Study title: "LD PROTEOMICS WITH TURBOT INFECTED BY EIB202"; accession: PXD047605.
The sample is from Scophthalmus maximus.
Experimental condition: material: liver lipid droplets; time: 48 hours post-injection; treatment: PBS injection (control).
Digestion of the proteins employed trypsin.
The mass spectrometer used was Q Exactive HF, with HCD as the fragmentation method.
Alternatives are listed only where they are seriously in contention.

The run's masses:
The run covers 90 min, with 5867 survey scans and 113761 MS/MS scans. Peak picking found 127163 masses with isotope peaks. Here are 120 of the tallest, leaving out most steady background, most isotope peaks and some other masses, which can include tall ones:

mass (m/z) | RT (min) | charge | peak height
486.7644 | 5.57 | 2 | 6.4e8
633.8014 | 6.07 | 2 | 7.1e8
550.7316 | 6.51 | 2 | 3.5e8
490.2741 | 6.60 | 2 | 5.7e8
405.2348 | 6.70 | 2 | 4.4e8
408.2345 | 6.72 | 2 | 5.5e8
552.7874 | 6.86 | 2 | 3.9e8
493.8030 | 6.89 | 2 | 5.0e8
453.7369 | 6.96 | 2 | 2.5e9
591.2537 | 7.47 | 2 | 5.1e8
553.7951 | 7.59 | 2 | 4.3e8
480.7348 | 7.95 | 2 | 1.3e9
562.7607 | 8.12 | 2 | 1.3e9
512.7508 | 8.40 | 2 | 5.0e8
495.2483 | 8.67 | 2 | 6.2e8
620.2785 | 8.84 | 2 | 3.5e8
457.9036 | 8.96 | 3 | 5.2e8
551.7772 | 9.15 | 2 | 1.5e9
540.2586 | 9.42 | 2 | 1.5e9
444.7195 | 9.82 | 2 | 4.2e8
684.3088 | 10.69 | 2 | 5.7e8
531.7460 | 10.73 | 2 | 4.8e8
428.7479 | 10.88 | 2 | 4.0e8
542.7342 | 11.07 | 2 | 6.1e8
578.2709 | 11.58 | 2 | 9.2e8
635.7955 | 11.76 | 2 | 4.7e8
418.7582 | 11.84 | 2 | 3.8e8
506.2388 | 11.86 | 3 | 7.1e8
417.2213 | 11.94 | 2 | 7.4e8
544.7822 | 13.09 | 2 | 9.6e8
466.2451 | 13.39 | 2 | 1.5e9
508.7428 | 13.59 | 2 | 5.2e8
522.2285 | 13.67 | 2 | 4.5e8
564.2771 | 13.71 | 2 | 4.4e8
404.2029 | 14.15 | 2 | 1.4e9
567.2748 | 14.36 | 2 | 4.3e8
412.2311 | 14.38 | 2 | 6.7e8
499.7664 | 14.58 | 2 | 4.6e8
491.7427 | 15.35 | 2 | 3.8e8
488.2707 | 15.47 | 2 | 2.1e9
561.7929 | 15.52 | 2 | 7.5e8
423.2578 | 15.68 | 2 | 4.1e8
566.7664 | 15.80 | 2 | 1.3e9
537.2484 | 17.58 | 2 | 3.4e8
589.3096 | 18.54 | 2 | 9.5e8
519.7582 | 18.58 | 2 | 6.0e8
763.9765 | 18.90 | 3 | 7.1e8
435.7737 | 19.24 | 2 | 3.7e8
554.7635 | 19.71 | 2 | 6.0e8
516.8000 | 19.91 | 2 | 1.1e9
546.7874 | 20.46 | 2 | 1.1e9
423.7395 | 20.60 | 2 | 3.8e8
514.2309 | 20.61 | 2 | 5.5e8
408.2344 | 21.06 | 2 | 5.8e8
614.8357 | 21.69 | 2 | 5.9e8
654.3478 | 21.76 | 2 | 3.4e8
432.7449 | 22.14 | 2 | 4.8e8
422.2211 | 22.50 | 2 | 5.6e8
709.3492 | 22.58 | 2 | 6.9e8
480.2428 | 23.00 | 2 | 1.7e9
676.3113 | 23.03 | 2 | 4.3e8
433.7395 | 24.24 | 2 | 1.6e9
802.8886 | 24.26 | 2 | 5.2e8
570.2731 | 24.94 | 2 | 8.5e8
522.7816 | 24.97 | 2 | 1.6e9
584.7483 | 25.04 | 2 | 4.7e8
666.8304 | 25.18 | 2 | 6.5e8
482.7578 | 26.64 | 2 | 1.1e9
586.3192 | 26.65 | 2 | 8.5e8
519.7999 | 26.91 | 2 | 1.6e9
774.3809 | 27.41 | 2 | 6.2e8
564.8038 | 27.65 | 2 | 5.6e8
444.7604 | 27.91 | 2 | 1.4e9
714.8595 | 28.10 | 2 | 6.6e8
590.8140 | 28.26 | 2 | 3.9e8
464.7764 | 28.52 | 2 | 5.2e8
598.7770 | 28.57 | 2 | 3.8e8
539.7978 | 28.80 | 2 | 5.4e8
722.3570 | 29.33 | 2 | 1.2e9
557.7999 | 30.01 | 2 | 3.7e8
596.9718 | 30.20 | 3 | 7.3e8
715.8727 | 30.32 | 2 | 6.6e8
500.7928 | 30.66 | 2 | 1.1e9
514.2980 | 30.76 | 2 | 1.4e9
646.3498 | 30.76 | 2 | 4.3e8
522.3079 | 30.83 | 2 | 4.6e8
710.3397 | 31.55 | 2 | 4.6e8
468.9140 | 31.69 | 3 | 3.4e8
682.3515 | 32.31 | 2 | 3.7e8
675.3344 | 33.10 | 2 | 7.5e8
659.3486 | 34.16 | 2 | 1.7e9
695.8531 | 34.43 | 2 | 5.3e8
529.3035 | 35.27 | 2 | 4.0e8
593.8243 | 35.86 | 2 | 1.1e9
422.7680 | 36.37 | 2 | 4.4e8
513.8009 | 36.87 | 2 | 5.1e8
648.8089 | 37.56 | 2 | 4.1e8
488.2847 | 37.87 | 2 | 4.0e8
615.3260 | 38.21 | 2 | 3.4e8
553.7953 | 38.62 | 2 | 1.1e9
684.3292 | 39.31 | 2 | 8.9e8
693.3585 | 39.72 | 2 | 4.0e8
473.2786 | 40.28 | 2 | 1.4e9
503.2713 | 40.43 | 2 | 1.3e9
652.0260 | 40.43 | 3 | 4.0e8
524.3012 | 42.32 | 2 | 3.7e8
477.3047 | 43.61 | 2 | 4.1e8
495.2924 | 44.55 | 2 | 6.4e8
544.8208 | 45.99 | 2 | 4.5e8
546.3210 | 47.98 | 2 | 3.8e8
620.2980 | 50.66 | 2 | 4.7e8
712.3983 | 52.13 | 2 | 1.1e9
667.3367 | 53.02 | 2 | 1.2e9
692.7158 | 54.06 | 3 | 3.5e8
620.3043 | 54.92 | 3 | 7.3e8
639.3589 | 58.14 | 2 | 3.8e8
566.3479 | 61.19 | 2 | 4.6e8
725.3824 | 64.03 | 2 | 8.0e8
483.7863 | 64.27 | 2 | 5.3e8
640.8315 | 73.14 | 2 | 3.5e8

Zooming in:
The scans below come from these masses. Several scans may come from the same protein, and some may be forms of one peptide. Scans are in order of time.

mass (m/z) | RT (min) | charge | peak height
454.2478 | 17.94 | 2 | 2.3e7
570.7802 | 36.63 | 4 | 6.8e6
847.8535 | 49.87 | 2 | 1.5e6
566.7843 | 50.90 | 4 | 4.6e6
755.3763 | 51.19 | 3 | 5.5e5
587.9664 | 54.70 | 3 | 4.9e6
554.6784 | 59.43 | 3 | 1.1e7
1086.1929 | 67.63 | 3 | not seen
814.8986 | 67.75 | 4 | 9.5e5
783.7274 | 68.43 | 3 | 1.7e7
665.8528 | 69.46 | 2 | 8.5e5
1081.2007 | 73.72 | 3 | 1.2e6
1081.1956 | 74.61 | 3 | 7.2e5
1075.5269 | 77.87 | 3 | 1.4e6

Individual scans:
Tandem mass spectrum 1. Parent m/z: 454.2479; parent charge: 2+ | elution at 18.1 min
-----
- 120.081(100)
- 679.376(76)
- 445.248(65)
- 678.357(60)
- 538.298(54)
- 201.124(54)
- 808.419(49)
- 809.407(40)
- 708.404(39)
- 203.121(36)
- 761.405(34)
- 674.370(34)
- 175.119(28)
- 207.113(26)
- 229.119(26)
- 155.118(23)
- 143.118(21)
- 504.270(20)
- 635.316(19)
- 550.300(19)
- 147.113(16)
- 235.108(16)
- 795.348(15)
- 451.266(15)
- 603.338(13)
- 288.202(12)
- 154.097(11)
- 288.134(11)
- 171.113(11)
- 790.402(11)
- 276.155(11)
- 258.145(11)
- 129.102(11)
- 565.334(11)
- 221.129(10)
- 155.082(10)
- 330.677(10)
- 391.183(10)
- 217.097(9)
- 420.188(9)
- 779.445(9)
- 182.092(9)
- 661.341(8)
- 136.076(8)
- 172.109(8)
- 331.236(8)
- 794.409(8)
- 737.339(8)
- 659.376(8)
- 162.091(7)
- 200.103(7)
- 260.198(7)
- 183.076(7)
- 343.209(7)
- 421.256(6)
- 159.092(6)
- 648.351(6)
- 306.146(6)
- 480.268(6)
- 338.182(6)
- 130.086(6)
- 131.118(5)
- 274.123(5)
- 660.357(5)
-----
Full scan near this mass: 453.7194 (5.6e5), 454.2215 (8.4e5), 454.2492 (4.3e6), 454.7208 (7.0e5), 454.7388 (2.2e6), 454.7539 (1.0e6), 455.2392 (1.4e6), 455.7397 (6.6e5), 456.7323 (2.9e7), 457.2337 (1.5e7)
Marked peaks: y1 +K at 147.11, y2 +L at 260.20, y3 +A at 331.24, y5 +SF at 565.33, y6 +N at 679.38, y7 +E at 808.42, b2 +VE at 229.12, y1-H2O at 129.10, y1-NH3 at 130.09, y7-H2O at 790.40, a2 at 201.12, precursor-H2O++ at 445.25, int. SFA-H2O at 288.13, int. SFA at 306.15, int. NSFA at 420.19, immonium F at 120.08
Possible sequences: {"VENSFALK": 0.99}
Probably mixed in: QAGLSYIR [z=2] - y1 at 175.12, b2 at 200.10, y2 at 288.20, y3 at 451.27, y4 at 538.30, y6 at 708.40, y7 at 779.45

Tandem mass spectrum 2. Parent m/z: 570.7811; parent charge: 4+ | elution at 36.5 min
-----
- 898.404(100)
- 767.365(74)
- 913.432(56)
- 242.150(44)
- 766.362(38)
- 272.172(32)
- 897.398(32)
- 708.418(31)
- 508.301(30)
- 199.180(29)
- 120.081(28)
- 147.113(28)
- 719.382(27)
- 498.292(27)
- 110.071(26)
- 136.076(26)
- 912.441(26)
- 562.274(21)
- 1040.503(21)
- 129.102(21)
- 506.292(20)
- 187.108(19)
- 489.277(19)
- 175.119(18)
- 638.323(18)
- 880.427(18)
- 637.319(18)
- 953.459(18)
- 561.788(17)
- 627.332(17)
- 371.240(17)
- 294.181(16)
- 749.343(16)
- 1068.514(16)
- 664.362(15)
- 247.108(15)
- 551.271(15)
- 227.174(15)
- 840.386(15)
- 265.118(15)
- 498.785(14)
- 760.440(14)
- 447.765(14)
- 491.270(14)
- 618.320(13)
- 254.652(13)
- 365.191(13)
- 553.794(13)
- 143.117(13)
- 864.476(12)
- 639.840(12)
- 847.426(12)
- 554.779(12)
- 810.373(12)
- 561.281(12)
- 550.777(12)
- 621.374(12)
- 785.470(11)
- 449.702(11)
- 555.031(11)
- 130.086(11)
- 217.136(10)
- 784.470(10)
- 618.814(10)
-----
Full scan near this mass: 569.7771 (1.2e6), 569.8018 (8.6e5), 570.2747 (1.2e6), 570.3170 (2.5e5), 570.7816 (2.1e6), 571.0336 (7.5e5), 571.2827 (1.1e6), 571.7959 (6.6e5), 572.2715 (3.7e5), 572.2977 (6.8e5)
Marked peaks: y1 +R at 175.12, y2 +P at 272.17, y3 +V at 371.24, y4 +H at 508.30, y4++ at 254.65, y5 +I at 621.37, y6 +S at 708.42, y8++ +SV at 447.77, y9++ +T at 498.29, y11++ +EE at 627.33, b3 +LNH at 365.19, b4 +W at 551.27, b5 +L at 664.36, b7 +SE at 880.43, y4-NH3 at 491.27, y9-H2O++ at 489.28, y10-H2O++ at 553.79, y11-H2O++ at 618.32, y11-NH3++ at 618.81, precursor-CH4SO++++ at 554.78, immonium H at 110.07, precursor-CH4SO++++ M+1 at 555.03
Possible sequences: {"LNHWLSEM[Oxidation]EETSVSIHVPR": 0.99}
Probably mixed in: AGLMEDEVFK [z=2] - y1 at 147.11, b3 at 242.15, y2 at 294.18, y5 at 637.32, y6 at 766.36, y7 at 897.40

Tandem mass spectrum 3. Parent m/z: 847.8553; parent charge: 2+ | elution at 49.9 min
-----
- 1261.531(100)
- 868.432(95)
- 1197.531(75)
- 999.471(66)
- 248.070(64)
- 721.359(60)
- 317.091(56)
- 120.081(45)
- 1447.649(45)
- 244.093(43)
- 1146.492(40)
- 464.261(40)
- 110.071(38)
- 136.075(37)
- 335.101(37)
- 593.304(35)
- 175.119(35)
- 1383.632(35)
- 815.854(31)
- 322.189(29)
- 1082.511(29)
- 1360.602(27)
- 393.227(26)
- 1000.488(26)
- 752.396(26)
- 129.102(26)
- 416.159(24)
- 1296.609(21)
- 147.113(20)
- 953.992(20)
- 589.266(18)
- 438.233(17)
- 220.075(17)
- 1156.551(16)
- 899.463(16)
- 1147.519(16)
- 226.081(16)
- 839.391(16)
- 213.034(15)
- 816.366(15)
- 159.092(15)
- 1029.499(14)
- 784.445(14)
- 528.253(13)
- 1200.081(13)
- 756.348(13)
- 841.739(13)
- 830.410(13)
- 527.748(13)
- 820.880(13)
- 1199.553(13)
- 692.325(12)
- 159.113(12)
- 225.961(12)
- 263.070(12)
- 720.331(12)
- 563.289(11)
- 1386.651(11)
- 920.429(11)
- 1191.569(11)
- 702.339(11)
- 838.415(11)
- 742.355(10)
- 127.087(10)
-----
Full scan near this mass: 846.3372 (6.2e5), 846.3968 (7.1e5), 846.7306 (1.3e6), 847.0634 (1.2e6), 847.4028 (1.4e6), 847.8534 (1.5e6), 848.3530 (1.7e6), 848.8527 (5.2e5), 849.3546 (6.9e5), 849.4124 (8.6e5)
Marked peaks: y1 +R at 175.12, y2 +F at 322.19, y3 +A at 393.23, y4 +A at 464.26, y5 +E at 593.30, y6 +Q at 721.36, y7 +F at 868.43, y8 +M at 999.47, y10 +DM[Oxidation] at 1261.53, y11 +V at 1360.60, y12 +S at 1447.65, b2 +SC[Carbamidomethyl] at 248.07, b3 +S at 335.10, y9-CH4SO at 1082.51, y10-CH4SO at 1197.53, y11-CH4SO at 1296.61, y12-CH4SO at 1383.63, b3-H2O at 317.09, b4-H2O at 416.16, a2 at 220.08, precursor-CH4SO++ at 815.85, int. DM[Oxidation] at 263.07, immonium F at 120.08
Possible sequences: {"SC[Carbamidomethyl]SVDM[Oxidation]MFQEAAFR": 0.95}

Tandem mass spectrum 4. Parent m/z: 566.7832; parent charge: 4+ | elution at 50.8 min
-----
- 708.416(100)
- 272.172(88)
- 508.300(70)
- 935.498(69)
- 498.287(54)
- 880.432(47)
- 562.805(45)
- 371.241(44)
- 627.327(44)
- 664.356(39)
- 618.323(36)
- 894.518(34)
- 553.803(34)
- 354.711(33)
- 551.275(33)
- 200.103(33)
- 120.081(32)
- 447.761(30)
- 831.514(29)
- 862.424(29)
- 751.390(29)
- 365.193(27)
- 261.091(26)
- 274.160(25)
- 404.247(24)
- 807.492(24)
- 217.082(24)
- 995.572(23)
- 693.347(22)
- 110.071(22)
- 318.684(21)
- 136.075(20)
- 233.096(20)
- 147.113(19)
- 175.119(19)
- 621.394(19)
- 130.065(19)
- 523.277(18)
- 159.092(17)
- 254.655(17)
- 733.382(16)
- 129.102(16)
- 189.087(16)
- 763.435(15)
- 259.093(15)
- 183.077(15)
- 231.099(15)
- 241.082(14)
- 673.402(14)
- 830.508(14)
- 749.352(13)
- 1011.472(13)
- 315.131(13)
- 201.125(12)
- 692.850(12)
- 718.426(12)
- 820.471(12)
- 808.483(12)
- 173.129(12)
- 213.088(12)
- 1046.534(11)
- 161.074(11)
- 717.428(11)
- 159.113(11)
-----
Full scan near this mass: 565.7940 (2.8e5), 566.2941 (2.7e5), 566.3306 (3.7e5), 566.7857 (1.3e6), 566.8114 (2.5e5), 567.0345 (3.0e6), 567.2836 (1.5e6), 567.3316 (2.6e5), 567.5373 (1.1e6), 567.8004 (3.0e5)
Relative to scan 2, the neutral mass is about 15.99 Da lighter. Recurring here: scan 2's y2, y3, y4, y4++, y6, y8++, y9++ and y11++.
Marked peaks: y1 +R at 175.12, y2 +P at 272.17, y3 +V at 371.24, y4 +H at 508.30, y4++ at 254.66, y6 +SI at 708.42, y6++ at 354.71, y7 +V at 807.49, y7++ at 404.25, y8 +S at 894.52, y8++ at 447.76, y9 +T at 995.57, y9++ at 498.29, y10++ +E at 562.81, y11++ +E at 627.33, y12++ +M at 692.85, b3 +LNH at 365.19, b4 +W at 551.28, b5 +L at 664.36, b6 +S at 751.39, b7 +E at 880.43, b8 +M at 1011.47, y10-H2O++ at 553.80, y11-H2O++ at 618.32, b6-H2O at 733.38, b7-H2O at 862.42, a4 at 523.28, int. LS-CO at 173.13, int. TS at 189.09, int. LS at 201.13, int. ET-H2O at 213.09, int. SE at 217.08, int. ET at 231.10, int. EM-CO at 233.10, int. EE-H2O at 241.08, int. EE at 259.09, int. EM at 261.09, immonium H at 110.07, immonium W at 159.09
Possible sequences: {"LNHWLSEMEETSVSIHVPR": 0.99}

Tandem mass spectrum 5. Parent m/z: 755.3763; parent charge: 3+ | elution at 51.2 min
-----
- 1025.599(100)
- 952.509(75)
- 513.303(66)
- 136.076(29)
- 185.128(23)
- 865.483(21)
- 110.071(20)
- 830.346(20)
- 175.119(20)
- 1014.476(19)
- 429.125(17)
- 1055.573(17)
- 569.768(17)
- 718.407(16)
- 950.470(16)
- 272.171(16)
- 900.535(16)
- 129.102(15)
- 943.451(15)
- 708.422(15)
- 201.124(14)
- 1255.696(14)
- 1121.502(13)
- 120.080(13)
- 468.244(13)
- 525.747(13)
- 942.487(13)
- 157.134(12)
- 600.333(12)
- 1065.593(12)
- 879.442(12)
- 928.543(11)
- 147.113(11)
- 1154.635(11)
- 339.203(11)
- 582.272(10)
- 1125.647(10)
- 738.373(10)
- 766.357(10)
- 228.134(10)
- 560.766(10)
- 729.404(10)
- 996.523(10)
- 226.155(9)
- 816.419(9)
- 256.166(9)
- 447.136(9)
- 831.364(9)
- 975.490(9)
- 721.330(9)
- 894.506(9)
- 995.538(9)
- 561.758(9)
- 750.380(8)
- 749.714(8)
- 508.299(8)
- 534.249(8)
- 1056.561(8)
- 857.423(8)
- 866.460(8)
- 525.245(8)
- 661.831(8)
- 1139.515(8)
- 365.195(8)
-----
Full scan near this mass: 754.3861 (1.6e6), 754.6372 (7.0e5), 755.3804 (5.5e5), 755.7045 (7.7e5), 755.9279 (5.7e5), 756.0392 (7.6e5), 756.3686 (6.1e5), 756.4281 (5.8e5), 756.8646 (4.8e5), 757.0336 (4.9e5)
Same neutral mass as scan 4, at another charge and at about the same time. Recurring here: scan 4's b3, y1, y2, y4, y6 and y8.
Marked peaks: y1 +R at 175.12, y2 +P at 272.17, y4 +HV at 508.30, y6 +SI at 708.42, y8 +SV at 894.51, y15++ at 857.42, y16++ +W at 950.47, b2 +LN at 228.13, b3 +H at 365.20, b4-NH3 at 534.25, b9-H2O++ at 561.76, precursor-NH3+++ at 749.71, immonium H at 110.07
Possible sequences: {"LNHWLSEMEETSVSIHVPR": 0.90}
Probably mixed in: ESDDISFTTLVER [z=2] - b4 at 447.14, y6 at 718.41, y7 at 865.48, y8 at 952.51, y9 at 1065.59

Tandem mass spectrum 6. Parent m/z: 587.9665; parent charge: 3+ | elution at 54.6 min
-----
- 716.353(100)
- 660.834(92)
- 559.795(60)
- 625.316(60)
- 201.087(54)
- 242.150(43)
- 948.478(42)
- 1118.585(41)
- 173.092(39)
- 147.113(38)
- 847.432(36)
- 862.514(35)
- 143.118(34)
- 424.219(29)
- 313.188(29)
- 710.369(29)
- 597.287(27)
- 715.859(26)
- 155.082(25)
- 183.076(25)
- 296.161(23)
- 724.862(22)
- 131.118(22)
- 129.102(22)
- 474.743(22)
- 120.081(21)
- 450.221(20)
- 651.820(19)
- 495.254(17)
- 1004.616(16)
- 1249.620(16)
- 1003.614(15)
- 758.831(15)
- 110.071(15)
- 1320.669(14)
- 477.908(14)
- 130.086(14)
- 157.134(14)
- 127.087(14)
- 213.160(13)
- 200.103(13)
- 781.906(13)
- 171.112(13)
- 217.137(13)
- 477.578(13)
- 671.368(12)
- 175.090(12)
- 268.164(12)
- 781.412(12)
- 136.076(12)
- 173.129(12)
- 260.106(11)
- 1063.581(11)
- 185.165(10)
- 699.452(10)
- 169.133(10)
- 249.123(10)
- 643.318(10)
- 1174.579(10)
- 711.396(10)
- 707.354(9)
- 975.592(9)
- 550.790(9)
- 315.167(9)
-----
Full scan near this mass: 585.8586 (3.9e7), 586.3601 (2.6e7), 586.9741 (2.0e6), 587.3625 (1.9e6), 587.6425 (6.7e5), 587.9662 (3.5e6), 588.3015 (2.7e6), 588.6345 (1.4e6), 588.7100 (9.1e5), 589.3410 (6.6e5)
Marked peaks: y1 +K at 147.11, y4 +SSE at 450.22, y5 +F at 597.29, y6 +L at 710.37, y7 +H at 847.43, y7++ at 424.22, y8 +T at 948.48, y8++ at 474.74, y10 +GL at 1118.59, y10++ at 559.80, y11 +M at 1249.62, y11++ at 625.32, y12 +A at 1320.67, y12++ at 660.83, y13++ +Q at 724.86, y14++ +L at 781.41, b2 +EA at 201.09, y1-H2O at 129.10, y1-NH3 at 130.09, y10-H2O++ at 550.79, y13-H2O++ at 715.86, y13-NH3++ at 716.35, b2-H2O at 183.08, b3-H2O at 296.16, b5-H2O at 495.25, a2 at 173.09, int. GL-CO at 143.12, int. GL at 171.11, int. QA at 200.10, int. LQ at 242.15, int. AMG at 260.11, int. ALQ at 313.19, immonium H at 110.07, immonium F at 120.08, y14++ M+1 at 781.91
Possible sequences: {"EALQAMGLTHLFSSEK": 0.99}

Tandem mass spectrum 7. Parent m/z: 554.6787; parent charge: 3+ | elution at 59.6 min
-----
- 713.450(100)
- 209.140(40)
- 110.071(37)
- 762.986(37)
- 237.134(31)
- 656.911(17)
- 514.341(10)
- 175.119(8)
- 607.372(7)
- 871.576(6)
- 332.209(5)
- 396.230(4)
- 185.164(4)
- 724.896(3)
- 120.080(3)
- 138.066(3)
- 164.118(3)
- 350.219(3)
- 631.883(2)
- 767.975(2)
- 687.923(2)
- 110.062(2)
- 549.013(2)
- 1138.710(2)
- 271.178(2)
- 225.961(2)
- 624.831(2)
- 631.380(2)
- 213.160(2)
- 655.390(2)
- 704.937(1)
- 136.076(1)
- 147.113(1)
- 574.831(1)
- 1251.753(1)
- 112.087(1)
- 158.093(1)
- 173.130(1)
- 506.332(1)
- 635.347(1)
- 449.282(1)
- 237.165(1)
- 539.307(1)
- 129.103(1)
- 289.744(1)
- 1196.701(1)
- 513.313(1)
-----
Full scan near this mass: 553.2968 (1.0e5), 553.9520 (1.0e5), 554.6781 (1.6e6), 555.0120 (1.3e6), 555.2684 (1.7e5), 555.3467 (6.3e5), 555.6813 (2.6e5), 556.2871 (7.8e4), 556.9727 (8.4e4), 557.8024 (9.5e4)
Marked peaks: y1 +R at 175.12, y7 at 871.58, y8++ +R at 514.34, y10++ +AD at 607.37, y11++ +V at 656.91, y12++ +L at 713.45, y13++ +V at 762.99, b2 +HV at 237.13, b3 +L at 350.22, b4 +V at 449.28, b6 +AD at 635.35, b7++ +R at 396.23, b10++ +PFL at 574.83, b11++ +L at 631.38, b12++ +L at 687.92, y1-NH3 at 158.09, y2-NH3 at 271.18, y10-NH3 at 1196.70, y12-NH3++ at 704.94, b3-H2O at 332.21, a2 at 209.14, int. VL-CO at 185.16, int. VL at 213.16, immonium H at 110.07, immonium R-NH3 at 112.09, immonium F at 120.08, b11++ M+1 at 631.88
Possible sequences: {"HVLVADRPFLLLIR": 0.99}

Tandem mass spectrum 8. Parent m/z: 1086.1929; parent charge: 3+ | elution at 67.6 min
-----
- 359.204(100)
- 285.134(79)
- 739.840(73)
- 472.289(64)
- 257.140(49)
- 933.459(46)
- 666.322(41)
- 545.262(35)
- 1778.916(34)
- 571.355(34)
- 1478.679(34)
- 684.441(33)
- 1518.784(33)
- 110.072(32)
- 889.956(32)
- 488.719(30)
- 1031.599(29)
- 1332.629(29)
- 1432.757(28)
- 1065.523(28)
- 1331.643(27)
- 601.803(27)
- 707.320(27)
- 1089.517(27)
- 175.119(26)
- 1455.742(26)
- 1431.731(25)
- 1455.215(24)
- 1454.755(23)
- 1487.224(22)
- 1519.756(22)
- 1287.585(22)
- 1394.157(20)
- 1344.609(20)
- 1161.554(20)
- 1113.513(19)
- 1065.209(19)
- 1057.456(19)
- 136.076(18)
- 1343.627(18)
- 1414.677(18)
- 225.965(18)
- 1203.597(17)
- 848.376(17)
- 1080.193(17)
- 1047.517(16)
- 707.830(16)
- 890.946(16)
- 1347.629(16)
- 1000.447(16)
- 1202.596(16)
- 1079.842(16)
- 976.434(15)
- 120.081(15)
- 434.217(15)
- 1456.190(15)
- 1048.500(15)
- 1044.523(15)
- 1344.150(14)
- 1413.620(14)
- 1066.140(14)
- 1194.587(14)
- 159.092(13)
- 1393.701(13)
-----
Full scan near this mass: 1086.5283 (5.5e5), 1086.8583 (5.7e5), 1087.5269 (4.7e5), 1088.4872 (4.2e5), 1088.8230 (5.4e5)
Marked peaks: y1 +R at 175.12, y3 +PS at 359.20, y4 +L at 472.29, y5 +V at 571.36, y6 +I at 684.44, y9 +TM[Oxidation]V at 1031.60, y14 at 1518.78, y16 +PY at 1778.92, y16++ at 889.96, b2 +HF at 285.13, b7 at 848.38, b8 +Q at 976.43, b8++ at 488.72, b9 +L at 1089.52, b9++ at 545.26, b10 +L at 1202.60, b10++ at 601.80, b11 +E at 1331.64, b11++ at 666.32, b12 +M[Oxidation] at 1478.68, b12++ at 739.84, b19++ at 1113.51, b23++ at 1343.63, b12-CH4SO at 1414.68, a2 at 257.14, precursor-H2O+++ at 1080.19, immonium H at 110.07, immonium F at 120.08, immonium Y at 136.08, b10 M+1 at 1203.60
Possible sequences: {"HFPDDHVQLLEM[Oxidation]PYSGDDITM[Oxidation]VIVLPSR": 0.99}

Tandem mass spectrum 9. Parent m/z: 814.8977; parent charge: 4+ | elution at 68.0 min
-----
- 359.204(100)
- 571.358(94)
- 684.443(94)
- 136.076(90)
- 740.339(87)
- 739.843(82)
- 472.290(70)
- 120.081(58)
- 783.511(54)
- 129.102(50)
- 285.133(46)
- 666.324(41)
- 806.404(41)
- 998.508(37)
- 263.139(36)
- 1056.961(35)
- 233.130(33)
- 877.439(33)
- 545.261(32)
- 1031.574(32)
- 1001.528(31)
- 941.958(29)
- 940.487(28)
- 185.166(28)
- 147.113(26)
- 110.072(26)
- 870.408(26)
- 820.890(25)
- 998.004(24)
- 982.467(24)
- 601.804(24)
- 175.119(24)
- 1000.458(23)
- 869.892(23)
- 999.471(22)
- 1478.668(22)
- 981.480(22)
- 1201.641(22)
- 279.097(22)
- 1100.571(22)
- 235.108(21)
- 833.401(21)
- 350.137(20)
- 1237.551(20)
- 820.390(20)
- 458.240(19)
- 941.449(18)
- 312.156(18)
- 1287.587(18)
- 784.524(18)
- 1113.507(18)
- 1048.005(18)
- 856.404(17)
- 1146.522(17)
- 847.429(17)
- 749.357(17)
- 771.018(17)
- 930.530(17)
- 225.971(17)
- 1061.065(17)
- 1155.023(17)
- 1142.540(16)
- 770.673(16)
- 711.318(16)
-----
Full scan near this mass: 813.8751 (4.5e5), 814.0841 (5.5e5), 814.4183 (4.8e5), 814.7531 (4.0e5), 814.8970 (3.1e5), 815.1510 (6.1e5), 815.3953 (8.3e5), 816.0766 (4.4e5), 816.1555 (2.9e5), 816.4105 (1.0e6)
The same neutral mass as scan 8, at another charge and at about the same time. Recurring here: scan 8's b12, b12++, b19++, y1, y3, y4, y5 and y6.
Marked peaks: y1 +R at 175.12, y3 +PS at 359.20, y4 +L at 472.29, y5 +V at 571.36, y6 +I at 684.44, y7 +V at 783.51, b2 +HF at 285.13, b9++ at 545.26, b10++ +L at 601.80, b11++ +E at 666.32, b12 +M[Oxidation] at 1478.67, b12++ at 739.84, b14++ +PY at 869.89, b18++ at 1056.96, b19++ +I at 1113.51, b21++ +TM[Oxidation] at 1237.55, b20-H2O++ at 1155.02, immonium H at 110.07, immonium F at 120.08, immonium Y at 136.08, b12++ M+1 at 740.34
Possible sequences: {"HFPDDHVQLLEM[Oxidation]PYSGDDITM[Oxidation]VIVLPSR": 0.99}

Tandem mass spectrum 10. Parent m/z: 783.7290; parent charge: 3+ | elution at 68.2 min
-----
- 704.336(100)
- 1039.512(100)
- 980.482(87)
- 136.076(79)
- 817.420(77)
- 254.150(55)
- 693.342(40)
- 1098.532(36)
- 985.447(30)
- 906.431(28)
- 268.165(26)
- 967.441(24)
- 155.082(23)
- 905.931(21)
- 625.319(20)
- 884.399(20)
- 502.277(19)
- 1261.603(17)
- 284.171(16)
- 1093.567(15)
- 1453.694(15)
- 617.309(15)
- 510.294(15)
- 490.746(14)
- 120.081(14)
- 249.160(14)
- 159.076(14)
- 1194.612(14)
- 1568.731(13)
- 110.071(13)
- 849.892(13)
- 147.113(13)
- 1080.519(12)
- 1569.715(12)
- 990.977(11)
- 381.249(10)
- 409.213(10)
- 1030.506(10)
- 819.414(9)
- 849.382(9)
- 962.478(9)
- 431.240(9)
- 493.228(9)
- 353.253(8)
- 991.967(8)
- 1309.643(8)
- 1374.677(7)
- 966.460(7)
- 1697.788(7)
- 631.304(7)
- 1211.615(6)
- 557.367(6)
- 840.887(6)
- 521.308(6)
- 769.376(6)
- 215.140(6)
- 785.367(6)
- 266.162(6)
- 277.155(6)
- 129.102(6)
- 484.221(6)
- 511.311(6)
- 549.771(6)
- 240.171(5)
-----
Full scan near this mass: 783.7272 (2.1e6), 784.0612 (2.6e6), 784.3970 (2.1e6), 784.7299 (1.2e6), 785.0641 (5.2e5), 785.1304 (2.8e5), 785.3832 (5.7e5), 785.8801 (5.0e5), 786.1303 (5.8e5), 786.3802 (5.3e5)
Marked peaks: y1 +K at 147.11, y2 +H at 284.17, y3 +F at 431.24, y4 +A at 502.28, y5 +D at 617.31, y6 +S at 704.34, y7 +I at 817.42, y7++ at 409.21, y8 +Y at 980.48, y8++ at 490.75, y9 +L at 1093.57, y10 +T at 1194.61, y11 +D at 1309.64, y13 +GS at 1453.69, y14 +D at 1568.73, y15++ +E at 849.38, y16++ +L at 905.93, y17++ +I at 962.48, y18++ +G at 990.98, y19++ +P at 1039.51, y19+++ at 693.34, b2 +AS at 159.08, y1-H2O at 129.10, y2-H2O at 266.16, y19-H2O++ at 1030.51, b3-H2O at 254.15, b6-H2O at 521.31, int. PG at 155.08, int. TL at 215.14, int. LY-CO at 249.16, int. LPG at 268.17, int. LY at 277.16, int. LPGI at 381.25, int. DTLY at 493.23, int. PGILE at 510.29, int. PGILED at 625.32, immonium H at 110.07, immonium F at 120.08, immonium Y at 136.08, y16++ M+1 at 906.43
Possible sequences: {"ASLPGILEDGSDTLYISDAFHK": 0.99}

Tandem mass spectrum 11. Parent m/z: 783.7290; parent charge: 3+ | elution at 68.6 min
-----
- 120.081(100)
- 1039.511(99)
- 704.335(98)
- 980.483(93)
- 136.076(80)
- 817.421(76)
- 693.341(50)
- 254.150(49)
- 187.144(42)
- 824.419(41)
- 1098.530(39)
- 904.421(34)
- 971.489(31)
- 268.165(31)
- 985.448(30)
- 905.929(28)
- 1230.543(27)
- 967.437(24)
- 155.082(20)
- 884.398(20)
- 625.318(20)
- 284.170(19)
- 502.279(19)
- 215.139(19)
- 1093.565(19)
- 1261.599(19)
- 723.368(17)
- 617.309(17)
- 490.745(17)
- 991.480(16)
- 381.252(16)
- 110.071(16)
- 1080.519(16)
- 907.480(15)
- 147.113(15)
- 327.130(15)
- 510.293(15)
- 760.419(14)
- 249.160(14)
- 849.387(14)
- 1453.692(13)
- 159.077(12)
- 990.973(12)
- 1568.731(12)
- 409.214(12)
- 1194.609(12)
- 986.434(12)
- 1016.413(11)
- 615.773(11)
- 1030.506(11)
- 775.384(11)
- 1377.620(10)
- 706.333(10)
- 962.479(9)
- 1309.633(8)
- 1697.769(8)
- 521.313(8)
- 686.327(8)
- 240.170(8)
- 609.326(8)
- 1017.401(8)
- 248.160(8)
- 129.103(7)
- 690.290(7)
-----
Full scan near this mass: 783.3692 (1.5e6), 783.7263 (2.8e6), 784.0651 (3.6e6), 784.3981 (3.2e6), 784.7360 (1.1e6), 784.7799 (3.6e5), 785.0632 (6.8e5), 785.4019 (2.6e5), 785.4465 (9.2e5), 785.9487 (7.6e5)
The same precursor as scan 10 and at about the same time. The peaks in common include that scan's y13, y14, y15++, y16++, y17++, y18++, y19++ and y19+++.
Marked peaks: y1 +K at 147.11, y2 +H at 284.17, y4 +AF at 502.28, y5 +D at 617.31, y6 +S at 704.34, y7 +I at 817.42, y7++ at 409.21, y8 +Y at 980.48, y8++ at 490.75, y9 +L at 1093.57, y10 +T at 1194.61, y11 +D at 1309.63, y13 +GS at 1453.69, y14 +D at 1568.73, y15 +E at 1697.77, y15++ at 849.39, y16++ +L at 905.93, y17++ +I at 962.48, y18++ +G at 990.97, y19++ +P at 1039.51, y19+++ at 693.34, b2 +AS at 159.08, y1-H2O at 129.10, y6-H2O at 686.33, y19-H2O++ at 1030.51, b3-H2O at 254.15, b6-H2O at 521.31, int. PG at 155.08, int. TL-CO at 187.14, int. TL at 215.14, int. LPG at 268.17, int. LPGI at 381.25, int. PGILE at 510.29, int. PGILED at 625.32, immonium H at 110.07, immonium F at 120.08, immonium Y at 136.08, y18++ M+1 at 991.48
Possible sequences: {"ASLPGILEDGSDTLYISDAFHK": 0.99}

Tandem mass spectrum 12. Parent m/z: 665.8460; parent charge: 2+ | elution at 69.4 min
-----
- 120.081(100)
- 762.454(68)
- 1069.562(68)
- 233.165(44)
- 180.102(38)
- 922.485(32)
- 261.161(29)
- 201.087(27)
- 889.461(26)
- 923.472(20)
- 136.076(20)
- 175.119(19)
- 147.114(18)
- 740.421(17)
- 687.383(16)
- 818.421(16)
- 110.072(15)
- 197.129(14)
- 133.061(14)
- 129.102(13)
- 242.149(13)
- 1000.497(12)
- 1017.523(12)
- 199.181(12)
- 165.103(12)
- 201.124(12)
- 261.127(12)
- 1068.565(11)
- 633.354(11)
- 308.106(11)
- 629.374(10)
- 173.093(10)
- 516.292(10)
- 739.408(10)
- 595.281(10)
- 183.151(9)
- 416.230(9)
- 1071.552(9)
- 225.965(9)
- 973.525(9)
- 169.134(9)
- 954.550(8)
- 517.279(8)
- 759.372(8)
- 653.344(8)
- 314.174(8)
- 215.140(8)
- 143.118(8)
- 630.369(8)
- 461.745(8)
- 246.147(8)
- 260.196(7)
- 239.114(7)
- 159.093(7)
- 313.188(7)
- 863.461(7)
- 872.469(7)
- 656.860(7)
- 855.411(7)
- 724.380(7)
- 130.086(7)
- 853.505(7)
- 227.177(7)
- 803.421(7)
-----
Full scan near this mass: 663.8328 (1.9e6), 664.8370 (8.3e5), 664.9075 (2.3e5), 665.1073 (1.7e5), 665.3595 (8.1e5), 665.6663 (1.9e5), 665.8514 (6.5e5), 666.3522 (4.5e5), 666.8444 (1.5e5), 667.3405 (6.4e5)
Against scan 6, this peptide measures about 431.20 Da lighter. Shared peaks include scan 6's b2. Shifted by that mass: that scan's y7 to 416.23 (y3 here), y8 to 517.28 (y4 here), y10 to 687.38 (y6 here), y11 to 818.42 (y7 here), y12 to 889.46 (y8 here).
Marked peaks: y3 +HLF at 416.23, y4 +T at 517.28, y5 +L at 630.37, y6 +G at 687.38, y7 +M at 818.42, y8 +A at 889.46, y9 +Q at 1017.52, b2 +EA at 201.09, b3 +L at 314.17, y2-H2O at 261.16, y9-NH3 at 1000.50, a2 at 173.09, int. ALQ at 313.19, immonium H at 110.07, immonium F at 120.08
Possible sequences: {"EALQAMGLTHLF": 0.99}

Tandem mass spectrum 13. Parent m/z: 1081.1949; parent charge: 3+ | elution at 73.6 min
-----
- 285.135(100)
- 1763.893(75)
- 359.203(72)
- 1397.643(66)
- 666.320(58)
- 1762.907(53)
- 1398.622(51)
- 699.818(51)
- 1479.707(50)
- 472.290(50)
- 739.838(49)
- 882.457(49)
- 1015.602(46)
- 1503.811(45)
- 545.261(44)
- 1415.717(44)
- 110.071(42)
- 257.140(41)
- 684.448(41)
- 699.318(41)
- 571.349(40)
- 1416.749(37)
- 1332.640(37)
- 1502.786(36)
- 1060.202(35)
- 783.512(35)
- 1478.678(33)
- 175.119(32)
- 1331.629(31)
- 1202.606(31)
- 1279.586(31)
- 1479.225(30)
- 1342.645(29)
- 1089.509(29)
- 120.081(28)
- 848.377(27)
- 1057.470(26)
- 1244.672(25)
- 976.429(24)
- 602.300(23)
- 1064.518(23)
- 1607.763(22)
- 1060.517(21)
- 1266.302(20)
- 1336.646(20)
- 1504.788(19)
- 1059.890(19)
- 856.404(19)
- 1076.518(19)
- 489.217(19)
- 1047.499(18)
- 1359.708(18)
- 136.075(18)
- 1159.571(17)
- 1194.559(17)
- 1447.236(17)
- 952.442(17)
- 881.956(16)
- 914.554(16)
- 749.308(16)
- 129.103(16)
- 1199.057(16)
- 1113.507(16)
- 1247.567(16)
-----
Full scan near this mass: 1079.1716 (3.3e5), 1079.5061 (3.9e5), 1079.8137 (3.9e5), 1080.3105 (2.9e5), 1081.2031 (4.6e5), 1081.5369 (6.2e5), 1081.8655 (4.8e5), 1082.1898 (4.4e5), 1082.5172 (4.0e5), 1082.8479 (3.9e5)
Marked peaks: y1 +R at 175.12, y3 +PS at 359.20, y4 +L at 472.29, y5 +V at 571.35, y6 +I at 684.45, y7 +V at 783.51, y8 +M at 914.55, y9 +T at 1015.60, y14 at 1502.79, y16 +PY at 1762.91, y16++ at 881.96, y19++ +LEM[Oxidation] at 1076.52, b2 +HF at 285.14, b6 at 749.31, b7 +V at 848.38, b8 +Q at 976.43, b9 +L at 1089.51, b9++ at 545.26, b10 +L at 1202.61, b11 +E at 1331.63, b11++ at 666.32, b12 +M[Oxidation] at 1478.68, b12++ at 739.84, b19++ at 1113.51, a2 at 257.14, immonium H at 110.07, immonium F at 120.08, immonium Y at 136.08, y16++ M+1 at 882.46, b11 M+1 at 1332.64
Possible sequences: {"HFPDDHVQLLEM[Oxidation]PYSGDDITMVIVLPSR with an M+1 precursor": 0.99}

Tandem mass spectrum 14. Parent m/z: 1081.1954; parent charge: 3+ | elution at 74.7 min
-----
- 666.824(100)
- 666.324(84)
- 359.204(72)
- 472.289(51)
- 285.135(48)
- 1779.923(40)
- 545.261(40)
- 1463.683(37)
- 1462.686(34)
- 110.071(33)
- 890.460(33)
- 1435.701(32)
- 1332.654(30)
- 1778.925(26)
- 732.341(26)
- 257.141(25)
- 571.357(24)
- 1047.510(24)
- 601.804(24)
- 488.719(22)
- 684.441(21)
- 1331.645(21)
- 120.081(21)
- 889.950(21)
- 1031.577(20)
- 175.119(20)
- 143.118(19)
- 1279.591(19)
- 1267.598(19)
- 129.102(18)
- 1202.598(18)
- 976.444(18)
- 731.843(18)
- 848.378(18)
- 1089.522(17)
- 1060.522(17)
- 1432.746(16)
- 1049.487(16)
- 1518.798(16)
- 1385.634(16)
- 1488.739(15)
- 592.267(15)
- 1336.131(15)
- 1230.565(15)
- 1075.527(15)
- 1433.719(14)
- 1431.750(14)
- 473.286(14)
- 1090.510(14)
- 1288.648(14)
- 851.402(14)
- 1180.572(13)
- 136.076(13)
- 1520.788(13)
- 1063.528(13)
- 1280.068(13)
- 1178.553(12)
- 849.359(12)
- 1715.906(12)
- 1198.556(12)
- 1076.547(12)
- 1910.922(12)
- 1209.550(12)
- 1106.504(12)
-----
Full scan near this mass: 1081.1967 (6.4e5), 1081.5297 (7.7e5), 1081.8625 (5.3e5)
Marked peaks: y1 +R at 175.12, y3 +PS at 359.20, y4 +L at 472.29, y5 +V at 571.36, y6 +I at 684.44, y9 +TM[Oxidation]V at 1031.58, y13 at 1431.75, y14 +S at 1518.80, y16 +PY at 1778.93, y16++ at 889.95, y19++ +LEM at 1076.55, b2 +HF at 285.14, b7 at 848.38, b8 +Q at 976.44, b8++ at 488.72, b9 +L at 1089.52, b9++ at 545.26, b10 +L at 1202.60, b10++ at 601.80, b11 +E at 1331.65, b11++ at 666.32, b12 +M at 1462.69, b12++ at 731.84, a2 at 257.14, immonium H at 110.07, immonium F at 120.08, immonium Y at 136.08, b11++ M+1 at 666.82, b12++ M+1 at 732.34, b11 M+1 at 1332.65, y13 M+1 at 1432.75, b12 M+1 at 1463.68, y16 M+1 at 1779.92
Possible sequences: {"HFPDDHVQLLEMPYSGDDITM[Oxidation]VIVLPSR with an M+1 precursor": 0.99}

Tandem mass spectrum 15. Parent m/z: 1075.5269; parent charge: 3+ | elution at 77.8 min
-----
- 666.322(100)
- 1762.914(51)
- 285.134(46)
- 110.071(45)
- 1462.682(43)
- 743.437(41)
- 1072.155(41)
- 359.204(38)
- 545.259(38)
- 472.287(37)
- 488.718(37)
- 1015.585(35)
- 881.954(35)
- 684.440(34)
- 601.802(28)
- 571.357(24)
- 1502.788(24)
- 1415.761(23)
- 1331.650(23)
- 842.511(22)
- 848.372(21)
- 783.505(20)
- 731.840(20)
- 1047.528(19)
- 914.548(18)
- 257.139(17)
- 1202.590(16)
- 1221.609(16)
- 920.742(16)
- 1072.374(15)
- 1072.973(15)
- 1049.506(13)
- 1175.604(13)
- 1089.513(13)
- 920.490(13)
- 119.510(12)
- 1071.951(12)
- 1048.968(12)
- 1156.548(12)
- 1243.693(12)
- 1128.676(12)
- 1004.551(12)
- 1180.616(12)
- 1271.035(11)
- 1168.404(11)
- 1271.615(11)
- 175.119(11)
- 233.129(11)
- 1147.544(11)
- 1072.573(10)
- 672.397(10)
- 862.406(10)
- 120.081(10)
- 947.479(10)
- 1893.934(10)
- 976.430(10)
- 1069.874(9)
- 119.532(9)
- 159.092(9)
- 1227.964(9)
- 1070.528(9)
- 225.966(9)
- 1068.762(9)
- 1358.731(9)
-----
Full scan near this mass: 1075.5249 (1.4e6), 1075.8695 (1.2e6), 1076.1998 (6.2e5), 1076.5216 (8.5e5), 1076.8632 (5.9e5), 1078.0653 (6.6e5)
Compared with scan 8, this peptide measures about 32.00 Da lighter. Shared peaks include that scan's b10++, b11, b11++, y1, y3, y4, y5 and y6.
Marked peaks: y1 +R at 175.12, y3 +PS at 359.20, y4 +L at 472.29, y5 +V at 571.36, y6 +I at 684.44, y7 +V at 783.51, y8 +M at 914.55, y9 +T at 1015.59, y10 +I at 1128.68, y11 +D at 1243.69, y12 +D at 1358.73, y13 +G at 1415.76, y14 +S at 1502.79, y16 +PY at 1762.91, y16++ at 881.95, y17 +M at 1893.93, y17++ at 947.48, b2 +HF at 285.13, b7 at 848.37, b8 +Q at 976.43, b8++ at 488.72, b9 +L at 1089.51, b9++ at 545.26, b10 +L at 1202.59, b10++ at 601.80, b11 +E at 1331.65, b11++ at 666.32, b12 +M at 1462.68, b12++ at 731.84, b18++ at 1048.97, y21-NH3++ at 1180.62, a2 at 257.14, immonium H at 110.07, immonium F at 120.08
Possible sequences: {"HFPDDHVQLLEMPYSGDDITMVIVLPSR": 0.99}

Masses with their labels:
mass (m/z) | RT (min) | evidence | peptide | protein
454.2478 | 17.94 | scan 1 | VENSFALK | serpinc1
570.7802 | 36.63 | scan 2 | LNHWLSEM[Oxidation]EETSVSIHVPR | serpinc1
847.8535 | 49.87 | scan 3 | SC[Carbamidomethyl]SVDM[Oxidation]MFQEAAFR | serpinc1
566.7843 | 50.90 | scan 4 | LNHWLSEMEETSVSIHVPR | serpinc1
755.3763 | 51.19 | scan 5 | LNHWLSEMEETSVSIHVPR | serpinc1
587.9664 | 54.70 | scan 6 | EALQAMGLTHLFSSEK | serpinc1
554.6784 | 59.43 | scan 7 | HVLVADRPFLLLIR | serpinc1
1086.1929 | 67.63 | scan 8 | HFPDDHVQLLEM[Oxidation]PYSGDDITM[Oxidation]VIVLPSR | serpinc1
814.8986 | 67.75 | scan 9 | HFPDDHVQLLEM[Oxidation]PYSGDDITM[Oxidation]VIVLPSR | serpinc1
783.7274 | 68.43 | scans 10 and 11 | ASLPGILEDGSDTLYISDAFHK | serpinc1
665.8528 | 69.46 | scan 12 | EALQAMGLTHLF | serpinc1
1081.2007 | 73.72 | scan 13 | HFPDDHVQLLEM[Oxidation]PYSGDDITMVIVLPSR with an M+1 precursor | serpinc1
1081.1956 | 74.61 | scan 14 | HFPDDHVQLLEMPYSGDDITM[Oxidation]VIVLPSR with an M+1 precursor | serpinc1
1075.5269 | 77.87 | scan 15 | HFPDDHVQLLEMPYSGDDITMVIVLPSR | serpinc1

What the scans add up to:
- Scans 1, 2, 3, 4, 5, 6, 7, 8, 9, 10, 11, 12, 13, 14 and 15: 8 peptides of Antithrombin-III (serpinc1, A0A8D3AWG5). These scans cover residues 279-292, 295-322, 338-356, 359-404 and 434-447 of its 466 residues.